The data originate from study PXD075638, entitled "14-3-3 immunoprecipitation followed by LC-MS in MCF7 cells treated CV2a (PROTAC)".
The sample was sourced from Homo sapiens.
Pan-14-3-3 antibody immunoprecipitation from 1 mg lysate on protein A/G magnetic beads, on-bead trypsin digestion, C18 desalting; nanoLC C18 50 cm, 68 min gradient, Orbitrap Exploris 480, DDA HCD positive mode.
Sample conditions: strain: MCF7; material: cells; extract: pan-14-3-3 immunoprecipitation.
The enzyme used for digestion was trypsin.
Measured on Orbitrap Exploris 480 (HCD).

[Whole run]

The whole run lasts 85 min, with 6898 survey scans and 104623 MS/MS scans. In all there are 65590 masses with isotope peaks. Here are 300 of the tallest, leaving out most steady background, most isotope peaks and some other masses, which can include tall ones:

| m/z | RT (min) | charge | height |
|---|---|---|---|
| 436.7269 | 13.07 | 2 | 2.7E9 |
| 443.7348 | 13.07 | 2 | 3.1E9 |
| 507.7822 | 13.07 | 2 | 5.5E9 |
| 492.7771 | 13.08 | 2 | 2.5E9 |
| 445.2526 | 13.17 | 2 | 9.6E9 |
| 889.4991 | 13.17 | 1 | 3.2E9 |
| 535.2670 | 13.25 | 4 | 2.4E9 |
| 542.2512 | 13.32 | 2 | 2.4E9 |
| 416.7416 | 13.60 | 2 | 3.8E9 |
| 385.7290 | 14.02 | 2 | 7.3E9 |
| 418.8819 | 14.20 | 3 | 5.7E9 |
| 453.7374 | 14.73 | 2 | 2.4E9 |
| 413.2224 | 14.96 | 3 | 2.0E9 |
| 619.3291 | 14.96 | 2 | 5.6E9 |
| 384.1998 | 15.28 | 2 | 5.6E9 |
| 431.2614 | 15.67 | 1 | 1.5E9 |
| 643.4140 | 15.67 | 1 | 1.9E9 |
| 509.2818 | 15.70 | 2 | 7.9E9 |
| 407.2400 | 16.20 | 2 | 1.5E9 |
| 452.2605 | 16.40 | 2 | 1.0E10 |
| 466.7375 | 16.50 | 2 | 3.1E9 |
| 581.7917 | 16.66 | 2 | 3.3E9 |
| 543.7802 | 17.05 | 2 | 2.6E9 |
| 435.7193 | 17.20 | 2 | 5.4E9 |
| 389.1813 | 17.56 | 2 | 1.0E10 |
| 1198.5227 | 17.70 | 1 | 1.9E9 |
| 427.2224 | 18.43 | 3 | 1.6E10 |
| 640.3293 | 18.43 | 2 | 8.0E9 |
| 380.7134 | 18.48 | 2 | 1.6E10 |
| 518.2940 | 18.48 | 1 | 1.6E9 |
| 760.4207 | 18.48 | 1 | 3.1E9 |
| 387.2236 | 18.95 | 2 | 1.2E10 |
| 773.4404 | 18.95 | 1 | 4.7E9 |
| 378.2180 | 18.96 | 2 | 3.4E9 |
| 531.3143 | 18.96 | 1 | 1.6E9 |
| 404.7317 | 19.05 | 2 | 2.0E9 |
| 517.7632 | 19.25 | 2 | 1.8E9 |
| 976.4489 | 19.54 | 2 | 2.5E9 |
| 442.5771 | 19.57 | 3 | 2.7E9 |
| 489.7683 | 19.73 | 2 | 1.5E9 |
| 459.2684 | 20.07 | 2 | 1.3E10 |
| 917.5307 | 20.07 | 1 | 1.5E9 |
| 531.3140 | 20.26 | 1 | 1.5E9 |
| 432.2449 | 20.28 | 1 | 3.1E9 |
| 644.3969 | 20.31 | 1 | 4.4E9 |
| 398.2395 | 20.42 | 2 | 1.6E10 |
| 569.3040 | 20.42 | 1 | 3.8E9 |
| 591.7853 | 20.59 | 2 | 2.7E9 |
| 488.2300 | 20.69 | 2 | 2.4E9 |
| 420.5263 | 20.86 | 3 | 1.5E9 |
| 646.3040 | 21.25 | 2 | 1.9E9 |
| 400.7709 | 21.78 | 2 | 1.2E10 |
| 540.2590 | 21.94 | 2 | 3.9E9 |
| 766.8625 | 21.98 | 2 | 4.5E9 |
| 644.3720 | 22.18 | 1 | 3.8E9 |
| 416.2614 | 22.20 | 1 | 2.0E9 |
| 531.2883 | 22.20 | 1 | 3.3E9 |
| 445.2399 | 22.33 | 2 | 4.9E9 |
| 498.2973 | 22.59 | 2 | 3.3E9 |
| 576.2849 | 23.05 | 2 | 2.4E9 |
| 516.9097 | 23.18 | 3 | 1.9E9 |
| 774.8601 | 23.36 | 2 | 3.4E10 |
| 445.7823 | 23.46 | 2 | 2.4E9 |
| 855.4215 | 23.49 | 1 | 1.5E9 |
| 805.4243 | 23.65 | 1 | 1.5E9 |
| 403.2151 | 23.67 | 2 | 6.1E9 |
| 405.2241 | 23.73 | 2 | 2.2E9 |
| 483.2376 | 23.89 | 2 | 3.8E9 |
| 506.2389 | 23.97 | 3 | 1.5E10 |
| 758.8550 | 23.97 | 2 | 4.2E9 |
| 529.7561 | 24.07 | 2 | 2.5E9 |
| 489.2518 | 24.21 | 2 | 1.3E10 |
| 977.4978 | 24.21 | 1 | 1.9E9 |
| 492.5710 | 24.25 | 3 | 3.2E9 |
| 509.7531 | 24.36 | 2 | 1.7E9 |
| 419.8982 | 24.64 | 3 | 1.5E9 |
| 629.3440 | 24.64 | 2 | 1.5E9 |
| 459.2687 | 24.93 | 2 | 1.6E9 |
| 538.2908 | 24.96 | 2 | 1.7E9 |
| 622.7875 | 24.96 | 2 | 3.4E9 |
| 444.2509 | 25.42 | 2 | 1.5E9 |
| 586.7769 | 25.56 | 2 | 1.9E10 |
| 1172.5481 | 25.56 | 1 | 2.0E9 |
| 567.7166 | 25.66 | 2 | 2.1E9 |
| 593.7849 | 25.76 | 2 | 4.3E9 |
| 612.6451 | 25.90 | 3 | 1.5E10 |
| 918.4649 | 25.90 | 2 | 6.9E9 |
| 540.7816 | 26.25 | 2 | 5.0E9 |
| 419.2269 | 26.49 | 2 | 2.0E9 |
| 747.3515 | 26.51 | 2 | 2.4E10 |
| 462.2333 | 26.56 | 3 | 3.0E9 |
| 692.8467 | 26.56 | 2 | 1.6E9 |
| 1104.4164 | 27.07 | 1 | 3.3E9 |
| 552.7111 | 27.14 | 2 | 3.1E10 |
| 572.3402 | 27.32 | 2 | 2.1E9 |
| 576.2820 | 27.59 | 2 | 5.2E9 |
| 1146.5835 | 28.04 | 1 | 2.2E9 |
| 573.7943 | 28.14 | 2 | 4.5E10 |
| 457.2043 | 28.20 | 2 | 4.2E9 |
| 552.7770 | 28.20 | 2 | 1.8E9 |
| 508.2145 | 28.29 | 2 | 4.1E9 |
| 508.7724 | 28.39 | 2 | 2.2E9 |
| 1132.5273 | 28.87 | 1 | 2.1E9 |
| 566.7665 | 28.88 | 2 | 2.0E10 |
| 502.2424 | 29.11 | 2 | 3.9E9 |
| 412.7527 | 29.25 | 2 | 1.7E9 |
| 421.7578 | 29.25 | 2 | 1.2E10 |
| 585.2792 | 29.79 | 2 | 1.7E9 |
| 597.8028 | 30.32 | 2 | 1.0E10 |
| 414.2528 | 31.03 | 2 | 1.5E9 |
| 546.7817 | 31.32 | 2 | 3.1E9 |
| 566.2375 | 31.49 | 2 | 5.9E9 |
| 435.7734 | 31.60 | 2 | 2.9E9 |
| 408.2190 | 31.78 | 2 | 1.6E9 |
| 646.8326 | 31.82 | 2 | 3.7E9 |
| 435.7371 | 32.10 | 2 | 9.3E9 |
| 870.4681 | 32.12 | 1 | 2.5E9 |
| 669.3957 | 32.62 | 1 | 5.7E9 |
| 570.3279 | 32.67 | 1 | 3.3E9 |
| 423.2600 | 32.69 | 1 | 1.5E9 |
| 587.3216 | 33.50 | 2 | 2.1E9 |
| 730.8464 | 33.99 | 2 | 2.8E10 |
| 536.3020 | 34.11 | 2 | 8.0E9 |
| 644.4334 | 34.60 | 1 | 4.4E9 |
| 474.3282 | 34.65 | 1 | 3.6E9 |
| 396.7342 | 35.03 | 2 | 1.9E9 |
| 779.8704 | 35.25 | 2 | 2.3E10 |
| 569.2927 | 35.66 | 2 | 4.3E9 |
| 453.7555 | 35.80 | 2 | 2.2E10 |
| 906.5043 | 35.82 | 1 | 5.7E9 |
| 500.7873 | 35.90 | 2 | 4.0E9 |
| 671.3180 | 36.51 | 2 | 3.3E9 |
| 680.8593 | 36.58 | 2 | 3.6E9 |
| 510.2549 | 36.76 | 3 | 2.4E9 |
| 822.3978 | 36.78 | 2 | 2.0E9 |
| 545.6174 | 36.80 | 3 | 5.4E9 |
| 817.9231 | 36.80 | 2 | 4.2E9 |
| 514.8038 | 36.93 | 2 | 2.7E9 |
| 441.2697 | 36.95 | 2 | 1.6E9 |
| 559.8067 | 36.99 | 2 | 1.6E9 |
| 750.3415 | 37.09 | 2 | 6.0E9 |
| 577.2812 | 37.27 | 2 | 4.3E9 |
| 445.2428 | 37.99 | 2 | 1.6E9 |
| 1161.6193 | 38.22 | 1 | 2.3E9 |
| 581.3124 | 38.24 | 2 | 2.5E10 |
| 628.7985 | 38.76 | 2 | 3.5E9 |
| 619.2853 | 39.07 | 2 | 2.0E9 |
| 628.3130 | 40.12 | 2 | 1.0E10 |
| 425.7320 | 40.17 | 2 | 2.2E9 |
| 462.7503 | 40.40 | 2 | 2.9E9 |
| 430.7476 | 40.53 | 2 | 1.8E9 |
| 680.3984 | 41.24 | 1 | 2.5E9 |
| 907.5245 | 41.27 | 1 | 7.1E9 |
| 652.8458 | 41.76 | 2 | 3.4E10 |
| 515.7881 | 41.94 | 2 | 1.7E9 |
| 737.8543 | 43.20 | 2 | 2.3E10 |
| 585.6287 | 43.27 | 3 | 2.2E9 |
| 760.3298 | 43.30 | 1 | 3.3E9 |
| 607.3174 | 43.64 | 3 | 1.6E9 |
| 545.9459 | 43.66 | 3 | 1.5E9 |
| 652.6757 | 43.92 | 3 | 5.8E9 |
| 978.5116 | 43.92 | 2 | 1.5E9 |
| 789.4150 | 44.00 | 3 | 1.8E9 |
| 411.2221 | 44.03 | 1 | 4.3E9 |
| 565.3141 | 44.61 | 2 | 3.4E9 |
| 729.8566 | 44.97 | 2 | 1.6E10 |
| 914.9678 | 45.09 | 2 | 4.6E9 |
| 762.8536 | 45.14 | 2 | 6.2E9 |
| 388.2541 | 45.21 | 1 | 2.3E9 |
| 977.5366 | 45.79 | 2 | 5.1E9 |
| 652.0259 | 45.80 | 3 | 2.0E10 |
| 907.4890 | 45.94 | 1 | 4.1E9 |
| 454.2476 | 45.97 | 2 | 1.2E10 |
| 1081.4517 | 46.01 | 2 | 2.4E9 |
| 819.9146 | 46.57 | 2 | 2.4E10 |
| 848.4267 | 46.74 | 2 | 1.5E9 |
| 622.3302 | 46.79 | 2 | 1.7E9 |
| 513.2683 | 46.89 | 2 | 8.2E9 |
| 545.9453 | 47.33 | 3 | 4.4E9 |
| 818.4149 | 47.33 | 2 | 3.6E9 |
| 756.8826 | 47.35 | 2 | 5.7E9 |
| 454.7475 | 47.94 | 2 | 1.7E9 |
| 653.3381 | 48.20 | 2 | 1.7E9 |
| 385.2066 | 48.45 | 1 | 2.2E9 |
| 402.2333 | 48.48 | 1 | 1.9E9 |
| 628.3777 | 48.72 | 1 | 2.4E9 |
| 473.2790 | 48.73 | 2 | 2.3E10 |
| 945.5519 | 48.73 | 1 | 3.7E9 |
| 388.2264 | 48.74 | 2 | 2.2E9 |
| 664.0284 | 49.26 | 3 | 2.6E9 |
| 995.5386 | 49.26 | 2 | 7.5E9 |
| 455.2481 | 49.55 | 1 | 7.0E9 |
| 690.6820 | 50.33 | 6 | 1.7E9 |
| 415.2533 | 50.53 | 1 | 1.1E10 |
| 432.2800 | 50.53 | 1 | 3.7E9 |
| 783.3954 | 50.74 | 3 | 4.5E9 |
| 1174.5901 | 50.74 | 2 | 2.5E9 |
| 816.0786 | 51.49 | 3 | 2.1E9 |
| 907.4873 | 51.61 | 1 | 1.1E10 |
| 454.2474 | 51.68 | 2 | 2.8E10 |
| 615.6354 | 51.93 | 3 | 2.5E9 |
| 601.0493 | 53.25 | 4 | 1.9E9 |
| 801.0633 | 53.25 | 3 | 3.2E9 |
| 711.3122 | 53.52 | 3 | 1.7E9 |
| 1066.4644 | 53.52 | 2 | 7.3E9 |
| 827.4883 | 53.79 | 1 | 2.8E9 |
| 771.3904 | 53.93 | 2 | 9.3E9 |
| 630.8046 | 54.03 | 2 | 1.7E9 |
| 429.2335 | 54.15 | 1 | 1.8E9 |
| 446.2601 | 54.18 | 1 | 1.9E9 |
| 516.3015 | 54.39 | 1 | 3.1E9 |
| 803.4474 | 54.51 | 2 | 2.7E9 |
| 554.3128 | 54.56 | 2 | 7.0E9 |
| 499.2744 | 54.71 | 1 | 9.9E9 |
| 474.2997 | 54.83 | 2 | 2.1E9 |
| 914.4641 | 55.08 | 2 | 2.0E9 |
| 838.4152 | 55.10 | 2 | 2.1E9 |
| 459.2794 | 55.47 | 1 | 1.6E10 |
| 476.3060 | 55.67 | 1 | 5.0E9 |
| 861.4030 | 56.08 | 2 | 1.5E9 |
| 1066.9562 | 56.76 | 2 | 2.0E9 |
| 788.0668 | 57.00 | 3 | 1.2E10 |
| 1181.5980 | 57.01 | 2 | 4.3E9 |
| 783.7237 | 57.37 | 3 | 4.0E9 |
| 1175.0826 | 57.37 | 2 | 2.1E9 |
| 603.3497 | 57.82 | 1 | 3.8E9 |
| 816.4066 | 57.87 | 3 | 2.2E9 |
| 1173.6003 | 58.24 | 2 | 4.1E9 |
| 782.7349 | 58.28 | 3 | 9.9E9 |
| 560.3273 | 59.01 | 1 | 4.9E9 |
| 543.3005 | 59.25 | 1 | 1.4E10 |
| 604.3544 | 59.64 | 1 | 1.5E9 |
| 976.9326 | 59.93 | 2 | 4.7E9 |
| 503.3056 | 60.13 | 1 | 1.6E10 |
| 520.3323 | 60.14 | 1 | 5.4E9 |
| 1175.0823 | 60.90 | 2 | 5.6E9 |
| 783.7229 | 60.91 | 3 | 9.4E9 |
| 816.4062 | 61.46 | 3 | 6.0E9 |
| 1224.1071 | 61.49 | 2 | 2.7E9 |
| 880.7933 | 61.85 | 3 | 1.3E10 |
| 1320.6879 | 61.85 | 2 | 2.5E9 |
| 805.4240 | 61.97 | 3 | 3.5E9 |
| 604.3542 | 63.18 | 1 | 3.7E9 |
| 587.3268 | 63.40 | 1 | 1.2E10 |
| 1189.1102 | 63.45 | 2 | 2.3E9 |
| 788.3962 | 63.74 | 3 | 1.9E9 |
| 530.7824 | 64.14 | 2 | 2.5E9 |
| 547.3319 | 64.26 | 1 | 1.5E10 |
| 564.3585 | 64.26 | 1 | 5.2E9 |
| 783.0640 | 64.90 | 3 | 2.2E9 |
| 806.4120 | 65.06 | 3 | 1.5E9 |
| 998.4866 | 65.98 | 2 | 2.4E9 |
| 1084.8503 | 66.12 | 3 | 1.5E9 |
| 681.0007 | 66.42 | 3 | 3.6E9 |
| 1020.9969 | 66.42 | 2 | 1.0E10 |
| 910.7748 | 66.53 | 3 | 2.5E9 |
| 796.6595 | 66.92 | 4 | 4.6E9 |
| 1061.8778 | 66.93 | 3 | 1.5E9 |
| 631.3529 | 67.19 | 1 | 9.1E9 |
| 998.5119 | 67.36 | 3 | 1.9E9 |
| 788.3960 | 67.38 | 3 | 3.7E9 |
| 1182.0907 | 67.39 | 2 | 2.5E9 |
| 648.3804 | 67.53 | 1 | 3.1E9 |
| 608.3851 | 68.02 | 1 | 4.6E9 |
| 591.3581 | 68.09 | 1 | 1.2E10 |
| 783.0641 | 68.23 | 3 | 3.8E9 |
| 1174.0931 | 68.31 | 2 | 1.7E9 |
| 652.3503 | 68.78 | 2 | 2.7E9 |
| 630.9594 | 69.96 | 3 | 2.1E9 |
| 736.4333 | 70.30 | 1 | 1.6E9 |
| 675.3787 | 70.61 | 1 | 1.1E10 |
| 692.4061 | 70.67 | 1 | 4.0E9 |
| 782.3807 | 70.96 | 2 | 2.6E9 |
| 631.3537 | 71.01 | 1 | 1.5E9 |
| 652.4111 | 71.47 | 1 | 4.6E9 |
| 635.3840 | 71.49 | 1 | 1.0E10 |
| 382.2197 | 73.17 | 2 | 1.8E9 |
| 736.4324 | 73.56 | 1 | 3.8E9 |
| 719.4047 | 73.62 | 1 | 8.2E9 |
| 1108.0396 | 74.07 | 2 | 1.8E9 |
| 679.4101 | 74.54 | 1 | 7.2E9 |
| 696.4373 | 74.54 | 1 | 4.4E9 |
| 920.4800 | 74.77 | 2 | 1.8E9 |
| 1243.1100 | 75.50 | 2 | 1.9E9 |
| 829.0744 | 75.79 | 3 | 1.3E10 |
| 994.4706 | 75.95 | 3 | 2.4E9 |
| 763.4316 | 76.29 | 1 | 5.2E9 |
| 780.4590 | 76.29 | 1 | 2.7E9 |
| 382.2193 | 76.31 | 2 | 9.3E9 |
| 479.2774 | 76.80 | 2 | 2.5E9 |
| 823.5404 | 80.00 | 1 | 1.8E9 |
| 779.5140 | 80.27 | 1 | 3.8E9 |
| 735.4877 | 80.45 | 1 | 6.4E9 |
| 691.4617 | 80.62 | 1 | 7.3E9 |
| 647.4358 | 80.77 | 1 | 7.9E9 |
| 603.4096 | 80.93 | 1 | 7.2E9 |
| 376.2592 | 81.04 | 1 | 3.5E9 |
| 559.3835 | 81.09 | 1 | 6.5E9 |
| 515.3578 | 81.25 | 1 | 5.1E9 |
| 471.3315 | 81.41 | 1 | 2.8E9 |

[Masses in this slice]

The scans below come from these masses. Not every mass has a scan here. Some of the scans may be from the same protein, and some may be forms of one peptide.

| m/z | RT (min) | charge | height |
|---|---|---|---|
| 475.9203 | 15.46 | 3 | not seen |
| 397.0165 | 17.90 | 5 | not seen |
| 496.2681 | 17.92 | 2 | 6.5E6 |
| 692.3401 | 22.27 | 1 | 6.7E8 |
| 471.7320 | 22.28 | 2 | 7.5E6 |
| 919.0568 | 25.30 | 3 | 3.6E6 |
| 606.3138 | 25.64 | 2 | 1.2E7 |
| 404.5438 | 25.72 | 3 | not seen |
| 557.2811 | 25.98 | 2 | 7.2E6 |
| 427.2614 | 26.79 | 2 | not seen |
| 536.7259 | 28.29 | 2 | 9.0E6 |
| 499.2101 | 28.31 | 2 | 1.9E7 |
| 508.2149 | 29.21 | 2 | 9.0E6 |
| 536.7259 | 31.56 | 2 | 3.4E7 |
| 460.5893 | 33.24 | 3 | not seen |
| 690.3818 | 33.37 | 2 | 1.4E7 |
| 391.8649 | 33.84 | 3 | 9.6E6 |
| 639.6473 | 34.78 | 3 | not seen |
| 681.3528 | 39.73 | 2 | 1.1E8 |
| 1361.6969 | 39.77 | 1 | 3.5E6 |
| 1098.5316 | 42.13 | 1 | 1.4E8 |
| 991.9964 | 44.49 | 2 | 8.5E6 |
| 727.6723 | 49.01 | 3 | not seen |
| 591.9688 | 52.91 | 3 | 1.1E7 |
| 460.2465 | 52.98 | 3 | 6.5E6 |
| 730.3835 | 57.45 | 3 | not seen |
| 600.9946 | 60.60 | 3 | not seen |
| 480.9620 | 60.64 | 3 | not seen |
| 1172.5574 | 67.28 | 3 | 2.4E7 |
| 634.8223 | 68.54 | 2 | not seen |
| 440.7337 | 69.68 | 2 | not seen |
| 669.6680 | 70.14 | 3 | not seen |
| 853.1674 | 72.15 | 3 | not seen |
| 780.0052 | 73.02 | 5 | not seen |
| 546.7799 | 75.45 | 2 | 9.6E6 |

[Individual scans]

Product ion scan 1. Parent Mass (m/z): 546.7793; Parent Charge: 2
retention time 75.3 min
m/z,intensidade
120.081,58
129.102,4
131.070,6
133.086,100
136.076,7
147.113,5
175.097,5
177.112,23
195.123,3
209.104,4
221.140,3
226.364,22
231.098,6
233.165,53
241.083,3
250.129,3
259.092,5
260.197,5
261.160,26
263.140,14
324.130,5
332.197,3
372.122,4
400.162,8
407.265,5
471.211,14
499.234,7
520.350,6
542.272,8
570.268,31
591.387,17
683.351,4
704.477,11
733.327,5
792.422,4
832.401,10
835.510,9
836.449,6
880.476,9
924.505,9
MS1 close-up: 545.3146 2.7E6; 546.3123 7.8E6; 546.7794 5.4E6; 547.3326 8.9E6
Identified fragments: 120.08 (imm(F)), 233.17 (a2), 261.16 (b2), 263.14 (y2), 324.13 (internal DHA), 400.16 (internal FDH), 733.33 (y6), 832.40 (y7)
Interpretation: FLVFDHAPF
Certainty: 0.50
Not ruled out: another sequence or form (prob. 0.50)

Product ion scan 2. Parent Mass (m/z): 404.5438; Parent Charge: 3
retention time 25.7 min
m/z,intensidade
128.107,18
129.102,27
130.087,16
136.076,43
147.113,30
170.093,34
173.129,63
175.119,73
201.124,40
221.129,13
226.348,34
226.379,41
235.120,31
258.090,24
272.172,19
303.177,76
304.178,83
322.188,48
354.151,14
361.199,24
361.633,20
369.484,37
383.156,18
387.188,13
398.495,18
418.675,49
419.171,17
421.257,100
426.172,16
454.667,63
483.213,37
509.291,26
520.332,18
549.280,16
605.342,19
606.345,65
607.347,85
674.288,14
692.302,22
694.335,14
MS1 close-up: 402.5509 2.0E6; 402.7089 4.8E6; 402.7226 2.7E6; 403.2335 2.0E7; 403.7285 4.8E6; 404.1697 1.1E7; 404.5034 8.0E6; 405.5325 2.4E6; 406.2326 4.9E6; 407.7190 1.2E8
Identified fragments: 175.12 (y1), 235.12 (b2), 304.18 (y2-H2O), 322.19 (y2), 421.26 (y3), 674.29 (b7-H2O), 692.30 (b7)
Interpretation: HPGPSDTVVFR
Certainty: 0.99

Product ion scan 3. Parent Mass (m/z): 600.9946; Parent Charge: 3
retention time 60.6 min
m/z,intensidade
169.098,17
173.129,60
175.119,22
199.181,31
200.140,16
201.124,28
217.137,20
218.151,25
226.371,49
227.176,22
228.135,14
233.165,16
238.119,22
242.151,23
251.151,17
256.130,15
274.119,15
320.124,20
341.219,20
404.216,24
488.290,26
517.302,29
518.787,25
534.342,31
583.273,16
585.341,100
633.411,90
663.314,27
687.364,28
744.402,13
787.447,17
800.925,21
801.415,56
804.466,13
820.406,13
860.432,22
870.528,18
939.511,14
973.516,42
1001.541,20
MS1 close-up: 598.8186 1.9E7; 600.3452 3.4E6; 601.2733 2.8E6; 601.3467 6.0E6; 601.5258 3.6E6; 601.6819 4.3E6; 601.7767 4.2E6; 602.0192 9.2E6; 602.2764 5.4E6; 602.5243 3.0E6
Identified fragments: 173.13 (a2), 175.12 (y1), 201.12 (b2), 687.36 (y12^2), 800.93 (y14^2), 804.47 (y7)
Interpretation: SLNIAVDHFQLSTSLR
Certainty: 0.90
Further peaks fit a co-eluting peptide: HIIGLVPASISEPPPFK (3+, m/z 601.35): 251.15 (b2), 488.29 (y4), 534.34 (b5), 585.34 (y5), 633.41 (b6), 801.42 (y7)

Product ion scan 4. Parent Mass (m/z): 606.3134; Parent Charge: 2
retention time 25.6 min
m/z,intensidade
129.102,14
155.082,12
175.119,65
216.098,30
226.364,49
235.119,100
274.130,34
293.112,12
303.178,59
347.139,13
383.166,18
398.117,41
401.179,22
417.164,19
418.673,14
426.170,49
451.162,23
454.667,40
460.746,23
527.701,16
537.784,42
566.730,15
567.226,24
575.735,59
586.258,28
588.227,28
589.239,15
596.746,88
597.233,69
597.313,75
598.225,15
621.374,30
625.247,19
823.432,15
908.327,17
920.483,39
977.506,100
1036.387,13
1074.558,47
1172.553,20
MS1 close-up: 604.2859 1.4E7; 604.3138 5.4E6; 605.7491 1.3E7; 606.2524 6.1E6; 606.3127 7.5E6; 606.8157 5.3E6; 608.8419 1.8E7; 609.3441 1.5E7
Identified fragments: 155.08 (internal PG), 175.12 (y1), 235.12 (b2), 274.13 (b3-H2O), 460.75 (y8^2), 537.78 (y10^2), 597.31 (p-H2O^2), 621.37 (y5), 823.43 (y7), 920.48 (y8), 977.51 (y9), 1074.56 (y10)
Interpretation: HPGPSDTVVFR
Certainty: 0.99

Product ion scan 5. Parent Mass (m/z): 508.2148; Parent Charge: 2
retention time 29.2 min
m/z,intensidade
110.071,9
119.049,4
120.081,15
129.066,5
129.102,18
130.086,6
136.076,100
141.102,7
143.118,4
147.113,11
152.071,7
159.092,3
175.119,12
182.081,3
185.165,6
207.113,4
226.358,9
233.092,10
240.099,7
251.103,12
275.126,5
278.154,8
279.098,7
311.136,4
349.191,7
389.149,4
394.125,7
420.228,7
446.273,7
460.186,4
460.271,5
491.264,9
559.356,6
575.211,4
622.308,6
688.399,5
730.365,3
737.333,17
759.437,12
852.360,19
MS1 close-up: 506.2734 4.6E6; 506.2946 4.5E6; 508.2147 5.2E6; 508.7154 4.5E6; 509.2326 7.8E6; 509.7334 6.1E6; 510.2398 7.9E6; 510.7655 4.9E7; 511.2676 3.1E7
Identified fragments: 129.10 (y1-H2O), 130.09 (y1-NH3), 136.08 (imm(Y)), 147.11 (y1), 251.10 (a2), 278.15 (y2), 279.10 (b2), 349.19 (y3), 389.15 (internal DMAA), 394.13 (b3), 420.23 (y4), 491.26 (y5), 622.31 (y6), 737.33 (y7), 852.36 (y8)
Interpretation: YDDMAAAMK
Certainty: 0.99

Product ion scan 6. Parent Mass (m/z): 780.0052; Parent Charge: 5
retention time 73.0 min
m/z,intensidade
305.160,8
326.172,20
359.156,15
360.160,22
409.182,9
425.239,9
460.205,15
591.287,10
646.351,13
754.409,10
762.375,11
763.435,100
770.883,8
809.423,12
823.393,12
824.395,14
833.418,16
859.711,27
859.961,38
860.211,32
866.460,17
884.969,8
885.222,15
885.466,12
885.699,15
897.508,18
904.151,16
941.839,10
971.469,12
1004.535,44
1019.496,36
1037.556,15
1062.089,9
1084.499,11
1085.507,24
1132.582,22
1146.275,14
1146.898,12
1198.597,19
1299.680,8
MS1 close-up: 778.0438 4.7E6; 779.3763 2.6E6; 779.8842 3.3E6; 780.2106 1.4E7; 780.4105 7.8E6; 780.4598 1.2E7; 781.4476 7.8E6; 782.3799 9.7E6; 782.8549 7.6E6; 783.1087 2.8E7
Identified fragments: 326.17 (internal PDL), 359.16 (b3), 425.24 (internal PDLV), 460.21 (b4), 646.35 (y6), 809.42 (y7), 866.46 (y23^3), 897.51 (y16^2), 904.15 (y24^3), 941.84 (y25^3), 1004.54 (y27^3), 1037.56 (y28^3), 1062.09 (y19^2)
Interpretation: TEQTPDLVGMLLSYSHSELPQRPPKPAIYSSVTPR selected as M+1
Certainty: 0.90

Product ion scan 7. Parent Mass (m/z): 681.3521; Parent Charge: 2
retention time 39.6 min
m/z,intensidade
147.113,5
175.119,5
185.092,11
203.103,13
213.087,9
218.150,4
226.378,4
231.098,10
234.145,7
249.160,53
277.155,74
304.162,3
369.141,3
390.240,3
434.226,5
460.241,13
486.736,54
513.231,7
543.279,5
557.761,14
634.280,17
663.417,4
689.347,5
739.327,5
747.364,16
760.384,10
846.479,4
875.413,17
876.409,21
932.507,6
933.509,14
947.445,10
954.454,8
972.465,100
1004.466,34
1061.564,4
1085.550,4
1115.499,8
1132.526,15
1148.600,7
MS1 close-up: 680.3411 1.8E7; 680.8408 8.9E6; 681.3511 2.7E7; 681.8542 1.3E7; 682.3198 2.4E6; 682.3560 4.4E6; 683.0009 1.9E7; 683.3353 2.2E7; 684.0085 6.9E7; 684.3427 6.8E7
Identified fragments: 147.11 (y1), 185.09 (internal PN[Deamidated]-CO), 213.09 (internal PN[Deamidated]), 234.15 (y2), 249.16 (a2), 277.16 (b2), 390.24 (b3), 460.24 (y4), 486.74 (y9^2), 513.23 (internal PN[Deamidated]ATQ), 543.28 (y10^2), 689.35 (y6), 760.38 (y7), 875.41 (y8), 954.45 (y9-H2O), 972.47 (y9), 1085.55 (y10)
Interpretation: YLIPN[Deamidated]ATQPESK
Certainty: 0.99

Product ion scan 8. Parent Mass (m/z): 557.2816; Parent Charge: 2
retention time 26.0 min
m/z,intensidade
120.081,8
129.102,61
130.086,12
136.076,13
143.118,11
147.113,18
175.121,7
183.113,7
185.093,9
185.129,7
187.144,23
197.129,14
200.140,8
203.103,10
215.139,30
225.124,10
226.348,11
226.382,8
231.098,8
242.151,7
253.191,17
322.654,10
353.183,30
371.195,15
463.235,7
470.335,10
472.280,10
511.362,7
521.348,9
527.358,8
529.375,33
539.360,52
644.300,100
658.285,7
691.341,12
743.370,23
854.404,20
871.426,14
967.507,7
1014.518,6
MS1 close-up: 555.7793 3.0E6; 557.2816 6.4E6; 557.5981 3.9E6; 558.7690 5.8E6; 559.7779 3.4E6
Identified fragments: 175.12 (y1), 215.14 (a2), 225.12 (b2-H2O), 322.65 (y5^2), 353.18 (b3-H2O), 371.20 (b3), 644.30 (y5), 743.37 (y6), 854.40 (y7-NH3), 871.43 (y7)
Interpretation: ELQVPEENR
Certainty: 0.99

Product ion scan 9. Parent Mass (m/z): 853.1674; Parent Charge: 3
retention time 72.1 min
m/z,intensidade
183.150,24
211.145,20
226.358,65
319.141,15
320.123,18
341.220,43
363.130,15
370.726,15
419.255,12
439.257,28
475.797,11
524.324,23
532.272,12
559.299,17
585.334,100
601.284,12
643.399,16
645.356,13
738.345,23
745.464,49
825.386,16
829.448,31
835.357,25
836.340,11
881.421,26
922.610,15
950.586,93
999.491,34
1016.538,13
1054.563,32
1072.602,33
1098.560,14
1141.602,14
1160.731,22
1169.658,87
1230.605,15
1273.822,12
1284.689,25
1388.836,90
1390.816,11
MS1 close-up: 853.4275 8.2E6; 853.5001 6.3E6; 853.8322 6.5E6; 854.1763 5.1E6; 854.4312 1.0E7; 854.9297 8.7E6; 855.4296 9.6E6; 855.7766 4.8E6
Identified fragments: 183.15 (internal PL-CO), 211.15 (internal PL), 341.22 (y3), 370.73 (b6^2), 419.26 (b7^2), 439.26 (internal PIID), 475.80 (b8^2), 524.32 (b9^2), 585.33 (y11^2), 643.40 (b5), 745.46 (y7), 950.59 (b8), 1072.60 (y10), 1160.73 (b10), 1169.66 (y11), 1284.69 (y12), 1388.84 (b12)
Interpretation: IYRPLPPLPIIDPPTEPPPLPPK
Certainty: 0.99

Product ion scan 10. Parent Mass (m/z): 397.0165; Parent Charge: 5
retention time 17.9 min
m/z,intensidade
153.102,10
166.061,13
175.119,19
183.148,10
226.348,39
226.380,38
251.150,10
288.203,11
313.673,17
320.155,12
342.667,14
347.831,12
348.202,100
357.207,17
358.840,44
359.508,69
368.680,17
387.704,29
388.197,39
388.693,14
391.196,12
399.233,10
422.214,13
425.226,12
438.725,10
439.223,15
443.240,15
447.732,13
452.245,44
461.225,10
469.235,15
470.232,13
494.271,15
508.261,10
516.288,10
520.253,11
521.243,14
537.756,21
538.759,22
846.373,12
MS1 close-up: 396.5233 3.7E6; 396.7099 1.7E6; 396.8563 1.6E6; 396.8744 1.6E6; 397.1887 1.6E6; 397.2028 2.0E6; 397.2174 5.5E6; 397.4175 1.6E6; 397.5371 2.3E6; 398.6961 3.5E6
Identified fragments: 342.67 (b6^2), 391.20 (b7^2), 438.73 (b8-H2O^2), 439.22 (b8-NH3^2), 443.24 (y9-H2O^2), 447.73 (b8^2), 452.25 (y9^2)
Interpretation: QHSHPPPLALGSGLHAPHK
Certainty: 0.60
Not ruled out: another sequence or form (prob. 0.40)

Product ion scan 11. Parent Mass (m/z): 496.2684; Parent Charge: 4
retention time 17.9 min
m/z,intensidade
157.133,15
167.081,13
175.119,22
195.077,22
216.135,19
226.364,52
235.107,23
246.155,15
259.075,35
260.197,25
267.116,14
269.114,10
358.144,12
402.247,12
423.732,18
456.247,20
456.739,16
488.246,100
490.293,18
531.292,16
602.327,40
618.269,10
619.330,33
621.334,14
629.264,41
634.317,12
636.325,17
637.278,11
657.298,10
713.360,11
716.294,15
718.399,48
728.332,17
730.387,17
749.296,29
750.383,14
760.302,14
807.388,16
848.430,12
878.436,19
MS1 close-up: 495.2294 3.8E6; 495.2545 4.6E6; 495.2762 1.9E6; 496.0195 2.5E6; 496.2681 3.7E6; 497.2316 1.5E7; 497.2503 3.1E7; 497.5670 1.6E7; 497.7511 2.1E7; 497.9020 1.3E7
Identified fragments: 423.73 (y8^2)
Interpretation: QHSHPPPLALGSGLHAPHK selected as M+1
Certainty: 0.30
Not ruled out: another sequence or form (prob. 0.70)

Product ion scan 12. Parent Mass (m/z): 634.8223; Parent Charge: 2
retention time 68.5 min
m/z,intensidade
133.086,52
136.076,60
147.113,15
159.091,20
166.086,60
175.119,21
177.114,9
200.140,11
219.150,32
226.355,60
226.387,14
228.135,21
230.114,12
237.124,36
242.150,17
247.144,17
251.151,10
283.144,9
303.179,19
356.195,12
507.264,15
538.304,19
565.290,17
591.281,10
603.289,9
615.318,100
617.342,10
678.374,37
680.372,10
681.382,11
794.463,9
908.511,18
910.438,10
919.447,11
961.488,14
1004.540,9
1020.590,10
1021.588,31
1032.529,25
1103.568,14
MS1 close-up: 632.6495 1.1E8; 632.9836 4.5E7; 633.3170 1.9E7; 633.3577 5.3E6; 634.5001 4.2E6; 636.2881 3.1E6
Identified fragments: 159.09 (imm(W)), 166.09 (y1), 237.12 (y2), 242.15 (b2), 565.29 (b4), 591.28 (y6), 678.37 (b5), 961.49 (b8), 1004.54 (a9), 1032.53 (b9), 1103.57 (b10)
Interpretation: LQWHLPEGAAF
Certainty: 0.99

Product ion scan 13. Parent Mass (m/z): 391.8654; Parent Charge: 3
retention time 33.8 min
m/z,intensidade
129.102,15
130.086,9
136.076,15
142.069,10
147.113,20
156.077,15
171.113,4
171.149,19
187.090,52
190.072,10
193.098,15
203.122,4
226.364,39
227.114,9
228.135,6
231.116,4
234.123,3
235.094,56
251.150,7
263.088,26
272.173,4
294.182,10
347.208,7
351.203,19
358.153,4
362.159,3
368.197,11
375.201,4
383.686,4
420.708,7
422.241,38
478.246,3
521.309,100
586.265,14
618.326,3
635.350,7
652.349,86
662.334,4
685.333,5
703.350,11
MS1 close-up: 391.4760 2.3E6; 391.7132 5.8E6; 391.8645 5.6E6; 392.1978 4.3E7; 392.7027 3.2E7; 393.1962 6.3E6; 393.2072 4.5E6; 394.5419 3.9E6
Identified fragments: 136.08 (imm(Y)), 193.10 (a2), 227.11 (b4-H2O^2), 420.71 (y6^2), 685.33 (y5-H2O), 703.35 (y5)
Interpretation: GYLHWVNER
Certainty: 0.90
Further peaks fit a co-eluting peptide: MMVAGFK (2+, m/z 392.20): 147.11 (y1), 263.09 (b2), 294.18 (y2), 351.20 (y3), 362.16 (b3), 422.24 (y4), 521.31 (y5), 652.35 (y6)

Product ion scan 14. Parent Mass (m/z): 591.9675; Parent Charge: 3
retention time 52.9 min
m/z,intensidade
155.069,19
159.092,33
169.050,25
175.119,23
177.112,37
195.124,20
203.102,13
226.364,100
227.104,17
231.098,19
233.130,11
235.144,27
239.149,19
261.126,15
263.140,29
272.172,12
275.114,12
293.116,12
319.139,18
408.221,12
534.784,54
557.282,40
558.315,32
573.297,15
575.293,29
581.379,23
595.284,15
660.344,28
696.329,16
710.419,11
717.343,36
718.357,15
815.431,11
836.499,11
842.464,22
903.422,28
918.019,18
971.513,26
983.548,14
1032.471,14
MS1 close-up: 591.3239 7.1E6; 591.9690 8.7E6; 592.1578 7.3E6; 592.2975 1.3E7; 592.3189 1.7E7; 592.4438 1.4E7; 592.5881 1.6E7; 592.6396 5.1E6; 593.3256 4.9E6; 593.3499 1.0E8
Identified fragments: 175.12 (y1), 235.14 (a2), 263.14 (b2), 595.28 (y4), 696.33 (y5)
Interpretation: VYLPYVTNQTYQER
Certainty: 0.90

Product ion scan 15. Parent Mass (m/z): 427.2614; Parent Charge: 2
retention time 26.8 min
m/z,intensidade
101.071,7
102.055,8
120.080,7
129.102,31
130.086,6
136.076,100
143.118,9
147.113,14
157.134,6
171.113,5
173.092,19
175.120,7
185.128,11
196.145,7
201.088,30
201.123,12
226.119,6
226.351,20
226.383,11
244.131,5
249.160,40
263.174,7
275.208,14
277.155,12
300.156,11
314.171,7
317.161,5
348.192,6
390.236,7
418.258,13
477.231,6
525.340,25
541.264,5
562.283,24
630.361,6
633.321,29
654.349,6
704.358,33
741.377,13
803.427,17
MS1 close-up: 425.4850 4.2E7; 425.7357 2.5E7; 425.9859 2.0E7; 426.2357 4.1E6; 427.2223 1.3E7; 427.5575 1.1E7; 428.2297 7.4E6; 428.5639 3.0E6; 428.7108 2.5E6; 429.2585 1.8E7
Identified fragments: 101.07 (a1), 129.10 (y1-H2O), 130.09 (y1-NH3), 147.11 (y1), 201.12 (y2-NH3), 263.17 (y5^2), 418.26 (p-H2O^2), 525.34 (y5)
Interpretation: QSLPPLAK
Certainty: 0.90
Further peaks fit a co-eluting peptide: YLAEVAAGDDKK (3+, m/z 427.22): 275.21 (y2), 277.16 (b2), 348.19 (b3), 390.24 (y3), 477.23 (b4), 562.28 (y5), 633.32 (y6), 704.36 (y7), 803.43 (y8)

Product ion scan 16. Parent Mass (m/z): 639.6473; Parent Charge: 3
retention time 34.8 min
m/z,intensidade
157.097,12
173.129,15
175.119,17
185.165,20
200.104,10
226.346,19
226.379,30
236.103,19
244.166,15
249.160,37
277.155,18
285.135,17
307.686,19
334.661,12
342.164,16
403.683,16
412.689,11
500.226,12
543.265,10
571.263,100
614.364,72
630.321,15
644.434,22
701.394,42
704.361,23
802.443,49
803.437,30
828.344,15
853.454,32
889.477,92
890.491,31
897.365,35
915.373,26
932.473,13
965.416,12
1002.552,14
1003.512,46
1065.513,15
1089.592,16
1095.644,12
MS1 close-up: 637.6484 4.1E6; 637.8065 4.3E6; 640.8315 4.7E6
Identified fragments: 175.12 (y1), 200.10 (internal QA), 285.14 (b2), 307.69 (y5^2), 334.66 (b6^2), 500.23 (b4), 543.27 (a5), 571.26 (b5), 614.36 (y5), 701.39 (y6), 802.44 (y7), 828.34 (b7), 889.48 (y8), 897.37 (b8-H2O), 915.37 (b8), 1002.55 (y9), 1089.59 (y10)
Interpretation: HFSQAPC[Carbamidomethyl]SLSTSPLQTR
Certainty: 0.99

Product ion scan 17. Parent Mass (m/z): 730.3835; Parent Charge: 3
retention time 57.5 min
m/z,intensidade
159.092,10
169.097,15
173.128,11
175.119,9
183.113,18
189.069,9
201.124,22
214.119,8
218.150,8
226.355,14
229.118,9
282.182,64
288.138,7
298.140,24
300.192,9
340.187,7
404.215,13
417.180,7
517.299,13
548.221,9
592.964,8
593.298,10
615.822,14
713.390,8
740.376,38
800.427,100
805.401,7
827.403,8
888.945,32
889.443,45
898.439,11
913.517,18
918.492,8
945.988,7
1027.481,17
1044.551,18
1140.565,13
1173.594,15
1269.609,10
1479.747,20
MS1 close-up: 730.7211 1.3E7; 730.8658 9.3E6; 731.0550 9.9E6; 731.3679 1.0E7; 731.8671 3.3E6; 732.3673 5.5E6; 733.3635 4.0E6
Identified fragments: 169.10 (internal PA), 173.13 (a2), 175.12 (y1), 183.11 (b2-H2O), 201.12 (b2), 229.12 (internal DI), 282.18 (b3-H2O), 298.14 (internal PAE), 300.19 (b3), 340.19 (internal EPI), 740.38 (y6), 827.40 (y7), 888.95 (y16^2), 889.44 (y16^2 13C), 898.44 (y8), 1027.48 (y9), 1140.57 (y10), 1269.61 (y11), 1479.75 (y13)
Interpretation: VTVLPAEPIEIEASHADIER
Certainty: 0.99

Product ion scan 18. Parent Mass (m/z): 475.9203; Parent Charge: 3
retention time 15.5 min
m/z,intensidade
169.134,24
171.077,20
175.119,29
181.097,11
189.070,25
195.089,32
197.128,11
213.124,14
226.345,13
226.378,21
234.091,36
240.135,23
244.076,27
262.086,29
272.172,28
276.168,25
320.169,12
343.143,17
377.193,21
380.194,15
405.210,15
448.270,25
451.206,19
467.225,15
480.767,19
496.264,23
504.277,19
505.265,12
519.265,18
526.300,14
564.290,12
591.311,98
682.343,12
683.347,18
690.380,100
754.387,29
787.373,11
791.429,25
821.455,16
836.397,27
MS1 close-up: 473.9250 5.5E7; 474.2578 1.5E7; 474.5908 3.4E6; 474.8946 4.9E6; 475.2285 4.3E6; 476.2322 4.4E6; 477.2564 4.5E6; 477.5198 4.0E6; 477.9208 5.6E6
Identified fragments: 181.10 (a2), 480.77 (y8^2), 519.27 (b9^2), 526.30 (y4), 787.37 (b7)
Interpretation: [Gln->pyro-Glu]-QPEKPSHLHLEK
Certainty: 0.90
Further peaks fit a co-eluting peptide: C[Carbamidomethyl]TVSVETR (2+, m/z 476.23): 175.12 (y1), 262.09 (b2), 276.17 (y2), 405.21 (y3), 504.28 (y4), 591.31 (y5), 690.38 (y6), 791.43 (y7)

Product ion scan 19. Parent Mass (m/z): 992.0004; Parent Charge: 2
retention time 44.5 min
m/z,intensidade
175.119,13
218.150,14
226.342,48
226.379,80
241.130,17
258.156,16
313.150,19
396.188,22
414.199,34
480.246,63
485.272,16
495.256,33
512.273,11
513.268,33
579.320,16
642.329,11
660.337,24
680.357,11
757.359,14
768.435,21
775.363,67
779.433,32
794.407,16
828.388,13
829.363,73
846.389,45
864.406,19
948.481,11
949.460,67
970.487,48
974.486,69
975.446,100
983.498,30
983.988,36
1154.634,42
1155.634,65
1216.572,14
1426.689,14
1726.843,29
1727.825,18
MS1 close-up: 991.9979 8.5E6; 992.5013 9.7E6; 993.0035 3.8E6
Identified fragments: 175.12 (y1), 241.13 (b2-NH3), 258.16 (b2), 768.44 (y8), 829.36 (b7), 1154.63 (y11)
Interpretation: TRPAC[Carbamidomethyl]QDWTVPLPASAGR
Certainty: 0.60
Not ruled out: another sequence or form (prob. 0.40)

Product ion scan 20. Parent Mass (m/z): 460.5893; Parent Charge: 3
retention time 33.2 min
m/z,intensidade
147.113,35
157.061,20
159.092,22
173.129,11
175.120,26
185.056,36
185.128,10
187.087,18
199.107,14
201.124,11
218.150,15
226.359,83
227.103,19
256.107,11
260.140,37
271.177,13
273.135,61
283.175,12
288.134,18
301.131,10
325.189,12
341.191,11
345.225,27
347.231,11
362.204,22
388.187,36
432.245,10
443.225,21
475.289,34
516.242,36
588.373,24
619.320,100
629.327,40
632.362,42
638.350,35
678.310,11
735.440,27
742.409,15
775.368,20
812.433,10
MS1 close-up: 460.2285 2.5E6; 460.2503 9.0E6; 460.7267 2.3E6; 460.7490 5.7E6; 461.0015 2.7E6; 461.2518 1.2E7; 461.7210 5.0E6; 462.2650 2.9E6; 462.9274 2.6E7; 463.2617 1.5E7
Identified fragments: 147.11 (y1), 362.20 (y3), 475.29 (y4), 516.24 (b4), 629.33 (b5), 638.35 (y5), 742.41 (b6)
Interpretation: RTEELIYLSQK
Certainty: 0.99

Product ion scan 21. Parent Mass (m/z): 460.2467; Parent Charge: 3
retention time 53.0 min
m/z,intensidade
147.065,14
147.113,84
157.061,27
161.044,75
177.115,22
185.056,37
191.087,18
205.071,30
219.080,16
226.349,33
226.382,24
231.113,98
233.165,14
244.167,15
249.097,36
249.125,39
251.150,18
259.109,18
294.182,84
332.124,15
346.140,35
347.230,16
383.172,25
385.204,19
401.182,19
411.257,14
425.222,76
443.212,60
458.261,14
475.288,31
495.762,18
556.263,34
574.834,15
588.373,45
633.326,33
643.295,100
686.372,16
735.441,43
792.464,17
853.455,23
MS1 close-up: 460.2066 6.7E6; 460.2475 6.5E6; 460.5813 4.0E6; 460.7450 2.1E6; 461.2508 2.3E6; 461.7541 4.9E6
Identified fragments: 147.11 (y1), 294.18 (y2), 495.76 (y8^2), 633.33 (y11^2), 853.46 (y7)
Interpretation: IGFAHGQINFFK
Certainty: 0.80
Not ruled out: another sequence or form (prob. 0.20)

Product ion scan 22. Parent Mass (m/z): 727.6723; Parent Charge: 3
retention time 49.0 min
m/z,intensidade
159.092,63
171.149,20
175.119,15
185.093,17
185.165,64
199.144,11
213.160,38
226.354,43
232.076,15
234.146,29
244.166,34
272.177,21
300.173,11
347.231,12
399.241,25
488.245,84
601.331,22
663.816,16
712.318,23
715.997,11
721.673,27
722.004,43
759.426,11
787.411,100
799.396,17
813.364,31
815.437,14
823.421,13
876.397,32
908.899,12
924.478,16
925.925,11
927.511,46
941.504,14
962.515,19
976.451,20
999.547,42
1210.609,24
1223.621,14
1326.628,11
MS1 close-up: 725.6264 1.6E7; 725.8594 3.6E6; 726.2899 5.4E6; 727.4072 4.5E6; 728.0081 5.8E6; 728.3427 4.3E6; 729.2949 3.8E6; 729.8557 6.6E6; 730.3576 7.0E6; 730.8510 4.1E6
Identified fragments: 234.15 (y2), 347.23 (y3), 721.67 (p-H2O^3), 722.00 (p-NH3^3), 876.40 (y15^2), 925.93 (y16^2), 976.45 (y17^2)
Interpretation: QTTVSNSQQAYQEAFEISK, carrying a sodium ion in place of a proton (+21.982 Da) at an undetermined site
Certainty: 0.40
Not ruled out: another sequence or form (prob. 0.60)

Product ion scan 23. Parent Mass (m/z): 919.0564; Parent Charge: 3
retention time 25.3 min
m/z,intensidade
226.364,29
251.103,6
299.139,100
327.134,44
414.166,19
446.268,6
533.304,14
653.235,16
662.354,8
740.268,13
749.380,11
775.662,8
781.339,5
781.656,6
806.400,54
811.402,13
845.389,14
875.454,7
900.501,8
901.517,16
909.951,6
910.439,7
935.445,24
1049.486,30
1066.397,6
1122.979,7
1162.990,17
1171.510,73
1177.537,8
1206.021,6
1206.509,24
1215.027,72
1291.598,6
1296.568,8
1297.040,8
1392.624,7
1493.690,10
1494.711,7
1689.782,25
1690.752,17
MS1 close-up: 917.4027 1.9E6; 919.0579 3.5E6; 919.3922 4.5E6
Identified fragments: 251.10 (internal YS), 299.14 (a2), 327.13 (b2), 414.17 (b3), 446.27 (y4), 533.30 (y5), 653.24 (b5-H2O), 662.35 (y6), 749.38 (y7), 781.34 (y21^3), 806.40 (y8), 845.39 (y16^2), 935.45 (y9), 1049.49 (y10), 1066.40 (b8), 1122.98 (y20^2), 1162.99 (y21-NH3^2), 1171.51 (y21^2), 1177.54 (y11), 1206.02 (y22-H2O^2), 1206.51 (y22-NH3^2), 1215.03 (y22^2), 1291.60 (y12), 1296.57 (y23^2), 1392.62 (y13), 1689.78 (y16)
Interpretation: YYSPC[Carbamidomethyl]EEHPAETNQNEGSESGTIR
Certainty: 0.99

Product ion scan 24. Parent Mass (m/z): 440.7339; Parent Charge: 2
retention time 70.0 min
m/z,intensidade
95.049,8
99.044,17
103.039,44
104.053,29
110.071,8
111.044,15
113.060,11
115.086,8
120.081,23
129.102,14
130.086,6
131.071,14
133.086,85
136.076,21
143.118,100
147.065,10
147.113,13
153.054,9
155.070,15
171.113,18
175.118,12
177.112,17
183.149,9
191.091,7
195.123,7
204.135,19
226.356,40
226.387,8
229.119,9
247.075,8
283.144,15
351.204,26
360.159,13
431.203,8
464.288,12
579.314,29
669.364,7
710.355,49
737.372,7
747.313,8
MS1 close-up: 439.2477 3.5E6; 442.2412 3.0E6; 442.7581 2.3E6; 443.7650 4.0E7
Identified fragments: 104.05 (imm(M)), 120.08 (imm(F)), 129.10 (y1-H2O), 130.09 (y1-NH3), 143.12 (a2), 147.11 (y1), 171.11 (b2), 204.14 (y2), 229.12 (internal DI), 247.08 (internal MD), 351.20 (y3), 360.16 (internal LMD), 464.29 (y4), 579.31 (y5), 710.36 (y6)
Interpretation: GLMDIFGK
Certainty: 0.99

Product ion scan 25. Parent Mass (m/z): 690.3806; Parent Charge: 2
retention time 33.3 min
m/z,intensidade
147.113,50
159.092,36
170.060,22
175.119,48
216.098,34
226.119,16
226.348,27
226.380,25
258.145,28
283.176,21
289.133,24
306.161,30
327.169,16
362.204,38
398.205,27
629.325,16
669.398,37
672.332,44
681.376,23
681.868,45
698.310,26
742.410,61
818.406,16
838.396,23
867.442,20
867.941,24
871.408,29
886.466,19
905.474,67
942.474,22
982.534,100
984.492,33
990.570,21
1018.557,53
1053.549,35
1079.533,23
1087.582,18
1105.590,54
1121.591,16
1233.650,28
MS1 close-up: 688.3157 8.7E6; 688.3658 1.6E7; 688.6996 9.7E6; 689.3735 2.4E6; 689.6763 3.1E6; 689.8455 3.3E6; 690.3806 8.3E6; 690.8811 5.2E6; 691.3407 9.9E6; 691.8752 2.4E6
Same neutral mass as scan 20, at another charge and at about the same time. The peaks in common include scan 20's b5, b6, y1 and y3.
Identified fragments: 147.11 (y1), 258.15 (y2-NH3), 306.16 (b5-H2O^2), 362.20 (y3), 629.33 (b5), 681.38 (p-H2O^2), 681.87 (p-NH3^2), 742.41 (b6), 905.47 (b7), 1018.56 (b8), 1087.58 (b9-H2O), 1105.59 (b9), 1233.65 (b10)
Interpretation: RTEELIYLSQK
Certainty: 0.99

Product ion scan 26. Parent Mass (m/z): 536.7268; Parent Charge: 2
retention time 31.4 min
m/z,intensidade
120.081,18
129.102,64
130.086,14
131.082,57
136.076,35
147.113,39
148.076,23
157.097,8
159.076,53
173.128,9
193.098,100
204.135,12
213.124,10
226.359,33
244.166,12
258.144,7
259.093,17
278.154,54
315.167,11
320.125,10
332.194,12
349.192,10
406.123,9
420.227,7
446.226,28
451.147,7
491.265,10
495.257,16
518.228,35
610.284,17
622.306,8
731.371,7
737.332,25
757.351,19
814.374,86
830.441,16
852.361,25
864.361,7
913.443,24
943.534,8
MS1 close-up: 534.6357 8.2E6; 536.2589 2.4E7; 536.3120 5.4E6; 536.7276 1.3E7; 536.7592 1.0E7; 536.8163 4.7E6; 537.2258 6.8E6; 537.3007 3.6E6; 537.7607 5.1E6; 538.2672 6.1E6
Relative to scan 5, this peptide measures about 57.02 Da heavier. Recurring here: scan 5's y1, y2, y3, y4, y5, y6, y7 and y8. Shifted by that mass: that scan's b3 to 451.15.
Identified fragments: 129.10 (y1-H2O), 130.09 (y1-NH3), 136.08 (imm(Y)), 147.11 (y1), 193.10 (a1), 278.15 (y2), 349.19 (y3), 420.23 (y4), 451.15 (b3), 491.27 (y5), 622.31 (y6), 737.33 (y7), 852.36 (y8)
Interpretation: [Carbamidomethyl]-YDDMAAAMK
Certainty: 0.85
Not ruled out: another sequence or form (prob. 0.15)

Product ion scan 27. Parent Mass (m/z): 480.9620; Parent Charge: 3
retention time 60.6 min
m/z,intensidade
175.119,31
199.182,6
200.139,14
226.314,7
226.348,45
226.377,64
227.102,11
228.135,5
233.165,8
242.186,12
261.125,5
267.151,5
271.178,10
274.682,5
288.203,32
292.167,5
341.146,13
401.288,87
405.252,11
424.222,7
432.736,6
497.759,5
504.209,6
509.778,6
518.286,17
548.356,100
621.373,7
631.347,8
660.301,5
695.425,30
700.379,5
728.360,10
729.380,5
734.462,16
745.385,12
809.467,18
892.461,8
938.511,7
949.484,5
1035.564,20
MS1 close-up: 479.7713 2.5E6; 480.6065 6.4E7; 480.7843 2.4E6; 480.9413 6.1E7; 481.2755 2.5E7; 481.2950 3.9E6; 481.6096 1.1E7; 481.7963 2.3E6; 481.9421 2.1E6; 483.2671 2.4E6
Identified fragments: no ion series assigned
Interpretation: unidentified
A peptide near this m/z would explain some peaks: IKYPENFFLLR (3+, m/z 480.61): 175.12 (y1), 242.19 (b2), 288.20 (y2), 401.29 (y3), 405.25 (b3), 548.36 (y4), 631.35 (b5), 695.43 (y5), 745.39 (b6), 809.47 (y6), 892.46 (b7), 938.51 (y7), 1035.56 (y8)

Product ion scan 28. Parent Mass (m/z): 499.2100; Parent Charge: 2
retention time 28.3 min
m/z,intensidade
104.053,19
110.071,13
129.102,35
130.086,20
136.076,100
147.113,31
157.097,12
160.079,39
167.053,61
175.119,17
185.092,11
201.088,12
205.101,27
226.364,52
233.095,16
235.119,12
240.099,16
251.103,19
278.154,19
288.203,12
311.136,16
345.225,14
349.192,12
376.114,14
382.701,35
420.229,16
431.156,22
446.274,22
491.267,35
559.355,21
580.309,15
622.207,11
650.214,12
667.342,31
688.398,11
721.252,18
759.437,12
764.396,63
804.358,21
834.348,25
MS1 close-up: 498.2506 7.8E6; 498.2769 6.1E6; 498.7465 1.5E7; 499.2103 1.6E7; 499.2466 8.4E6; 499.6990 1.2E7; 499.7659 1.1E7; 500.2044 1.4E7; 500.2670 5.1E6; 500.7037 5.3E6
Identified fragments: 104.05 (imm(M)), 129.10 (y1-H2O), 130.09 (y1-NH3), 136.08 (imm(Y)), 147.11 (y1), 251.10 (a2), 278.15 (y2), 349.19 (y3), 376.11 (b3), 420.23 (y4), 491.27 (y5), 834.35 (y8)
Interpretation: YDD[Dehydrated]MAAAMK
Certainty: 0.45
Not ruled out: YD[Dehydrated]DMAAAMK (prob. 0.45)
Positional isomers that this scan does not fully resolve.

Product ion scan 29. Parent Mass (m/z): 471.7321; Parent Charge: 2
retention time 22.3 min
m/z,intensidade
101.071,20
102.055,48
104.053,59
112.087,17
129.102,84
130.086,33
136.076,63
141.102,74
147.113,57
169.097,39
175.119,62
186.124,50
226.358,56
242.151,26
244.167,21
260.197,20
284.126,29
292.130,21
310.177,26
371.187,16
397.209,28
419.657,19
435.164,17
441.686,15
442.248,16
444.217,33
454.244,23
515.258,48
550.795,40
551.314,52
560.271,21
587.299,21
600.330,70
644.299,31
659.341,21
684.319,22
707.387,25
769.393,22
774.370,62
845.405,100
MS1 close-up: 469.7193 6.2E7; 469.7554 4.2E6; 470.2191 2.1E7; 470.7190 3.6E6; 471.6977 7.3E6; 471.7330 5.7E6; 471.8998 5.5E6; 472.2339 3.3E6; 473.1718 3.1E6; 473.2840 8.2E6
Identified fragments: 129.10 (y1-H2O), 130.09 (y1-NH3), 136.08 (imm(Y)), 141.10 (a2), 147.11 (y1), 169.10 (b2), 284.13 (b3), 310.18 (y2), 397.21 (y3), 560.27 (y4), 659.34 (y5), 774.37 (y6), 845.41 (y7)
Interpretation: PADVYSYK
Certainty: 0.99

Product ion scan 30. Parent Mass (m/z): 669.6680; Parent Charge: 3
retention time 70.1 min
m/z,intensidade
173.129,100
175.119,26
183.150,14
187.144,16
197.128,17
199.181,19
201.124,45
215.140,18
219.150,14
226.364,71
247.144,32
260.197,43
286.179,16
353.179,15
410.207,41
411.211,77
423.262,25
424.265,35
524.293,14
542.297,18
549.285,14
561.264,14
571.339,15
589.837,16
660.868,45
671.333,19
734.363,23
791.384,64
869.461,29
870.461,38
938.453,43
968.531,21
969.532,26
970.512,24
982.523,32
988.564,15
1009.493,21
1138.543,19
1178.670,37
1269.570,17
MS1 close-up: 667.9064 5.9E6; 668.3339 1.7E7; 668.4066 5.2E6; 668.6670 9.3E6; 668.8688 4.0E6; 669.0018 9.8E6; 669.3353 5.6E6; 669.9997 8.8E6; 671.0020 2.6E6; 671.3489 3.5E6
Identified fragments: 175.12 (y1), 199.18 (a2), 524.29 (b5-H2O), 542.30 (b5), 549.29 (y4), 561.26 (y10-NH3^2), 734.36 (y6), 791.38 (y7), 869.46 (b8), 938.45 (y8), 1009.49 (y9), 1138.54 (y10), 1269.57 (y11)
Interpretation: ILNSNPVMEAFGNAC[Carbamidomethyl]TLR
Certainty: 0.99

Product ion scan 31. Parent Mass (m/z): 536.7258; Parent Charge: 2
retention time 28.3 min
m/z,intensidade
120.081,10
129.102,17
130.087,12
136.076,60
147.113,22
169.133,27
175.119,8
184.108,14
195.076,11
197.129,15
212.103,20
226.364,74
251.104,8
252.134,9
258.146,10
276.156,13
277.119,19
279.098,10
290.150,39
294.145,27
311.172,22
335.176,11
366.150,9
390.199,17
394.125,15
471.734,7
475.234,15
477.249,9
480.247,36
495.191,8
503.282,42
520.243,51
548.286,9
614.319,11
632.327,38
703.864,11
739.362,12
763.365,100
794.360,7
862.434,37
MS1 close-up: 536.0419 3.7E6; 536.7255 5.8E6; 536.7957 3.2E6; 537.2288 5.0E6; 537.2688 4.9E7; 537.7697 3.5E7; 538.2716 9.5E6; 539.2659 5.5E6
Compared with scan 5, this peptide measures about 57.02 Da heavier. The peaks in common include scan 5's b2, b3 and y1. Moved by the same mass: scan 5's y2 to 335.18, y4 to 477.25, y5 to 548.29, y7 to 794.36.
Identified fragments: 129.10 (y1-H2O), 130.09 (y1-NH3), 136.08 (imm(Y)), 147.11 (y1), 251.10 (a2), 279.10 (b2), 335.18 (y2), 394.13 (b3), 477.25 (y4), 548.29 (y5), 794.36 (y7)
Interpretation: YDDMAAAM[Carbamidomethyl]K
Certainty: 0.75
Not ruled out: another sequence or form (prob. 0.25)

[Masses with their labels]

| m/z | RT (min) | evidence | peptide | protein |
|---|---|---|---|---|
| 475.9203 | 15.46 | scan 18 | [Gln->pyro-Glu]-QPEKPSHLHLEK | ARHGEF5 |
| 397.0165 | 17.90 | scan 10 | QHSHPPPLALGSGLHAPHK (uncertain) | ARHGEF5, if the peptide is right |
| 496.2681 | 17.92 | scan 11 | QHSHPPPLALGSGLHAPHK selected as M+1 (only a guess) | ARHGEF5, if the peptide is right |
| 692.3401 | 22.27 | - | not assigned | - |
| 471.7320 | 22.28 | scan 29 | PADVYSYK | LPIN1 |
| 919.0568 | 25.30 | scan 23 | YYSPC[Carbamidomethyl]EEHPAETNQNEGSESGTIR | ARHGEF5 |
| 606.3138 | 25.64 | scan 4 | HPGPSDTVVFR | ARHGEF5 |
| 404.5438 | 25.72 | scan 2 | HPGPSDTVVFR | ARHGEF5 |
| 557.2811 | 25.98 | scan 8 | ELQVPEENR | ARHGEF5 (or a close relative) |
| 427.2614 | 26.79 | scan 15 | QSLPPLAK | RASSF8 |
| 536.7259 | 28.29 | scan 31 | YDDMAAAM[Carbamidomethyl]K (uncertain) | YWHAB (or a close relative), if the peptide is right |
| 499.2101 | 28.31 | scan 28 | YDD[Dehydrated]MAAAMK (site uncertain) | YWHAB (or a close relative) |
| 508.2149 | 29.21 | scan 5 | YDDMAAAMK | YWHAB (or a close relative) |
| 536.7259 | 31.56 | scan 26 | [Carbamidomethyl]-YDDMAAAMK | YWHAB (or a close relative) |
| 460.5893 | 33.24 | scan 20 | RTEELIYLSQK | ARHGEF5 |
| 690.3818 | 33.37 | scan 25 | RTEELIYLSQK | ARHGEF5 |
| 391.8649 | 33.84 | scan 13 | GYLHWVNER | LPIN1 |
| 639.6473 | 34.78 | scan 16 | HFSQAPC[Carbamidomethyl]SLSTSPLQTR | MYO19 |
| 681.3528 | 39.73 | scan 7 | YLIPN[Deamidated]ATQPESK | YWHAB |
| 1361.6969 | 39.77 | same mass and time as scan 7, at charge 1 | YLIPN[Deamidated]ATQPESK | YWHAB |
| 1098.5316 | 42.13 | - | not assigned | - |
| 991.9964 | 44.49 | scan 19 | TRPAC[Carbamidomethyl]QDWTVPLPASAGR (uncertain) | ARHGEF5, if the peptide is right |
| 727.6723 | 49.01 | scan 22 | QTTVSNSQQAYQEAFEISK with a sodium ion in place of a proton (+21.982 Da); the site is not settled (only a guess) | YWHAB, if the peptide is right |
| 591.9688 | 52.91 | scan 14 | VYLPYVTNQTYQER | ARHGEF5 |
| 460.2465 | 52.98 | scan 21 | IGFAHGQINFFK (uncertain) | APPL2, if the peptide is right |
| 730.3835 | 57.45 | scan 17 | VTVLPAEPIEIEASHADIER | RASSF8 |
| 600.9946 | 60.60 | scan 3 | SLNIAVDHFQLSTSLR | ARHGEF5 |
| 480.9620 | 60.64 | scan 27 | not assigned | - |
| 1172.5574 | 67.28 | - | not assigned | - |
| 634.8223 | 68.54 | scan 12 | LQWHLPEGAAF | MYO19 |
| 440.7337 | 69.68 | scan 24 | GLMDIFGK | RASSF8 |
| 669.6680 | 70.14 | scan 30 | ILNSNPVMEAFGNAC[Carbamidomethyl]TLR | MYO19 |
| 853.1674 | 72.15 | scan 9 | IYRPLPPLPIIDPPTEPPPLPPK | ARHGEF5 |
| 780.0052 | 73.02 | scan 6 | TEQTPDLVGMLLSYSHSELPQRPPKPAIYSSVTPR selected as M+1 | ARHGEF5 |
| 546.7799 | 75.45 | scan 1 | FLVFDHAPF (uncertain) | ARHGEF5, if the peptide is right |

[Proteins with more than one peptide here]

- Scans 2, 3, 4, 6, 8, 9, 14, 18, 20, 23 and 25: 9 peptides of Rho guanine nucleotide exchange factor 5 (ARHGEF5, Q12774). These scans cover residues 182-205, 329-337, 613-647, 835-857, 990-1001, 1061-1071, 1192-1207, 1263-1276 and 1364-1374 of its 1597 residues. 1 of the peptides could also come from a close relative. Scans 1, 10, 11 and 19 may belong here too.
- Scans 5, 7, 26 and 28: 2 peptides of 14-3-3 protein beta/alpha (YWHAB, P31946). These scans cover residues 21-29 and 106-117 of its 246 residues. 1 of the peptides could also come from a close relative. Scans 22 and 31 may belong here too.
- Scans 12, 16 and 30: 3 peptides of Unconventional myosin-XIX (MYO19, Q96H55). These scans cover residues 172-189, 251-261 and 839-855 of its 970 residues.
- Scans 13 and 29: 2 peptides of Phosphatidate phosphatase LPIN1 (LPIN1, Q14693). These scans cover residues 735-743 and 802-809 of its 890 residues.
- Scans 15, 17 and 24: 3 peptides of Ras association domain-containing protein 8 (RASSF8, Q8NHQ8). These scans cover residues 104-111, 138-145 and 360-379 of its 419 residues.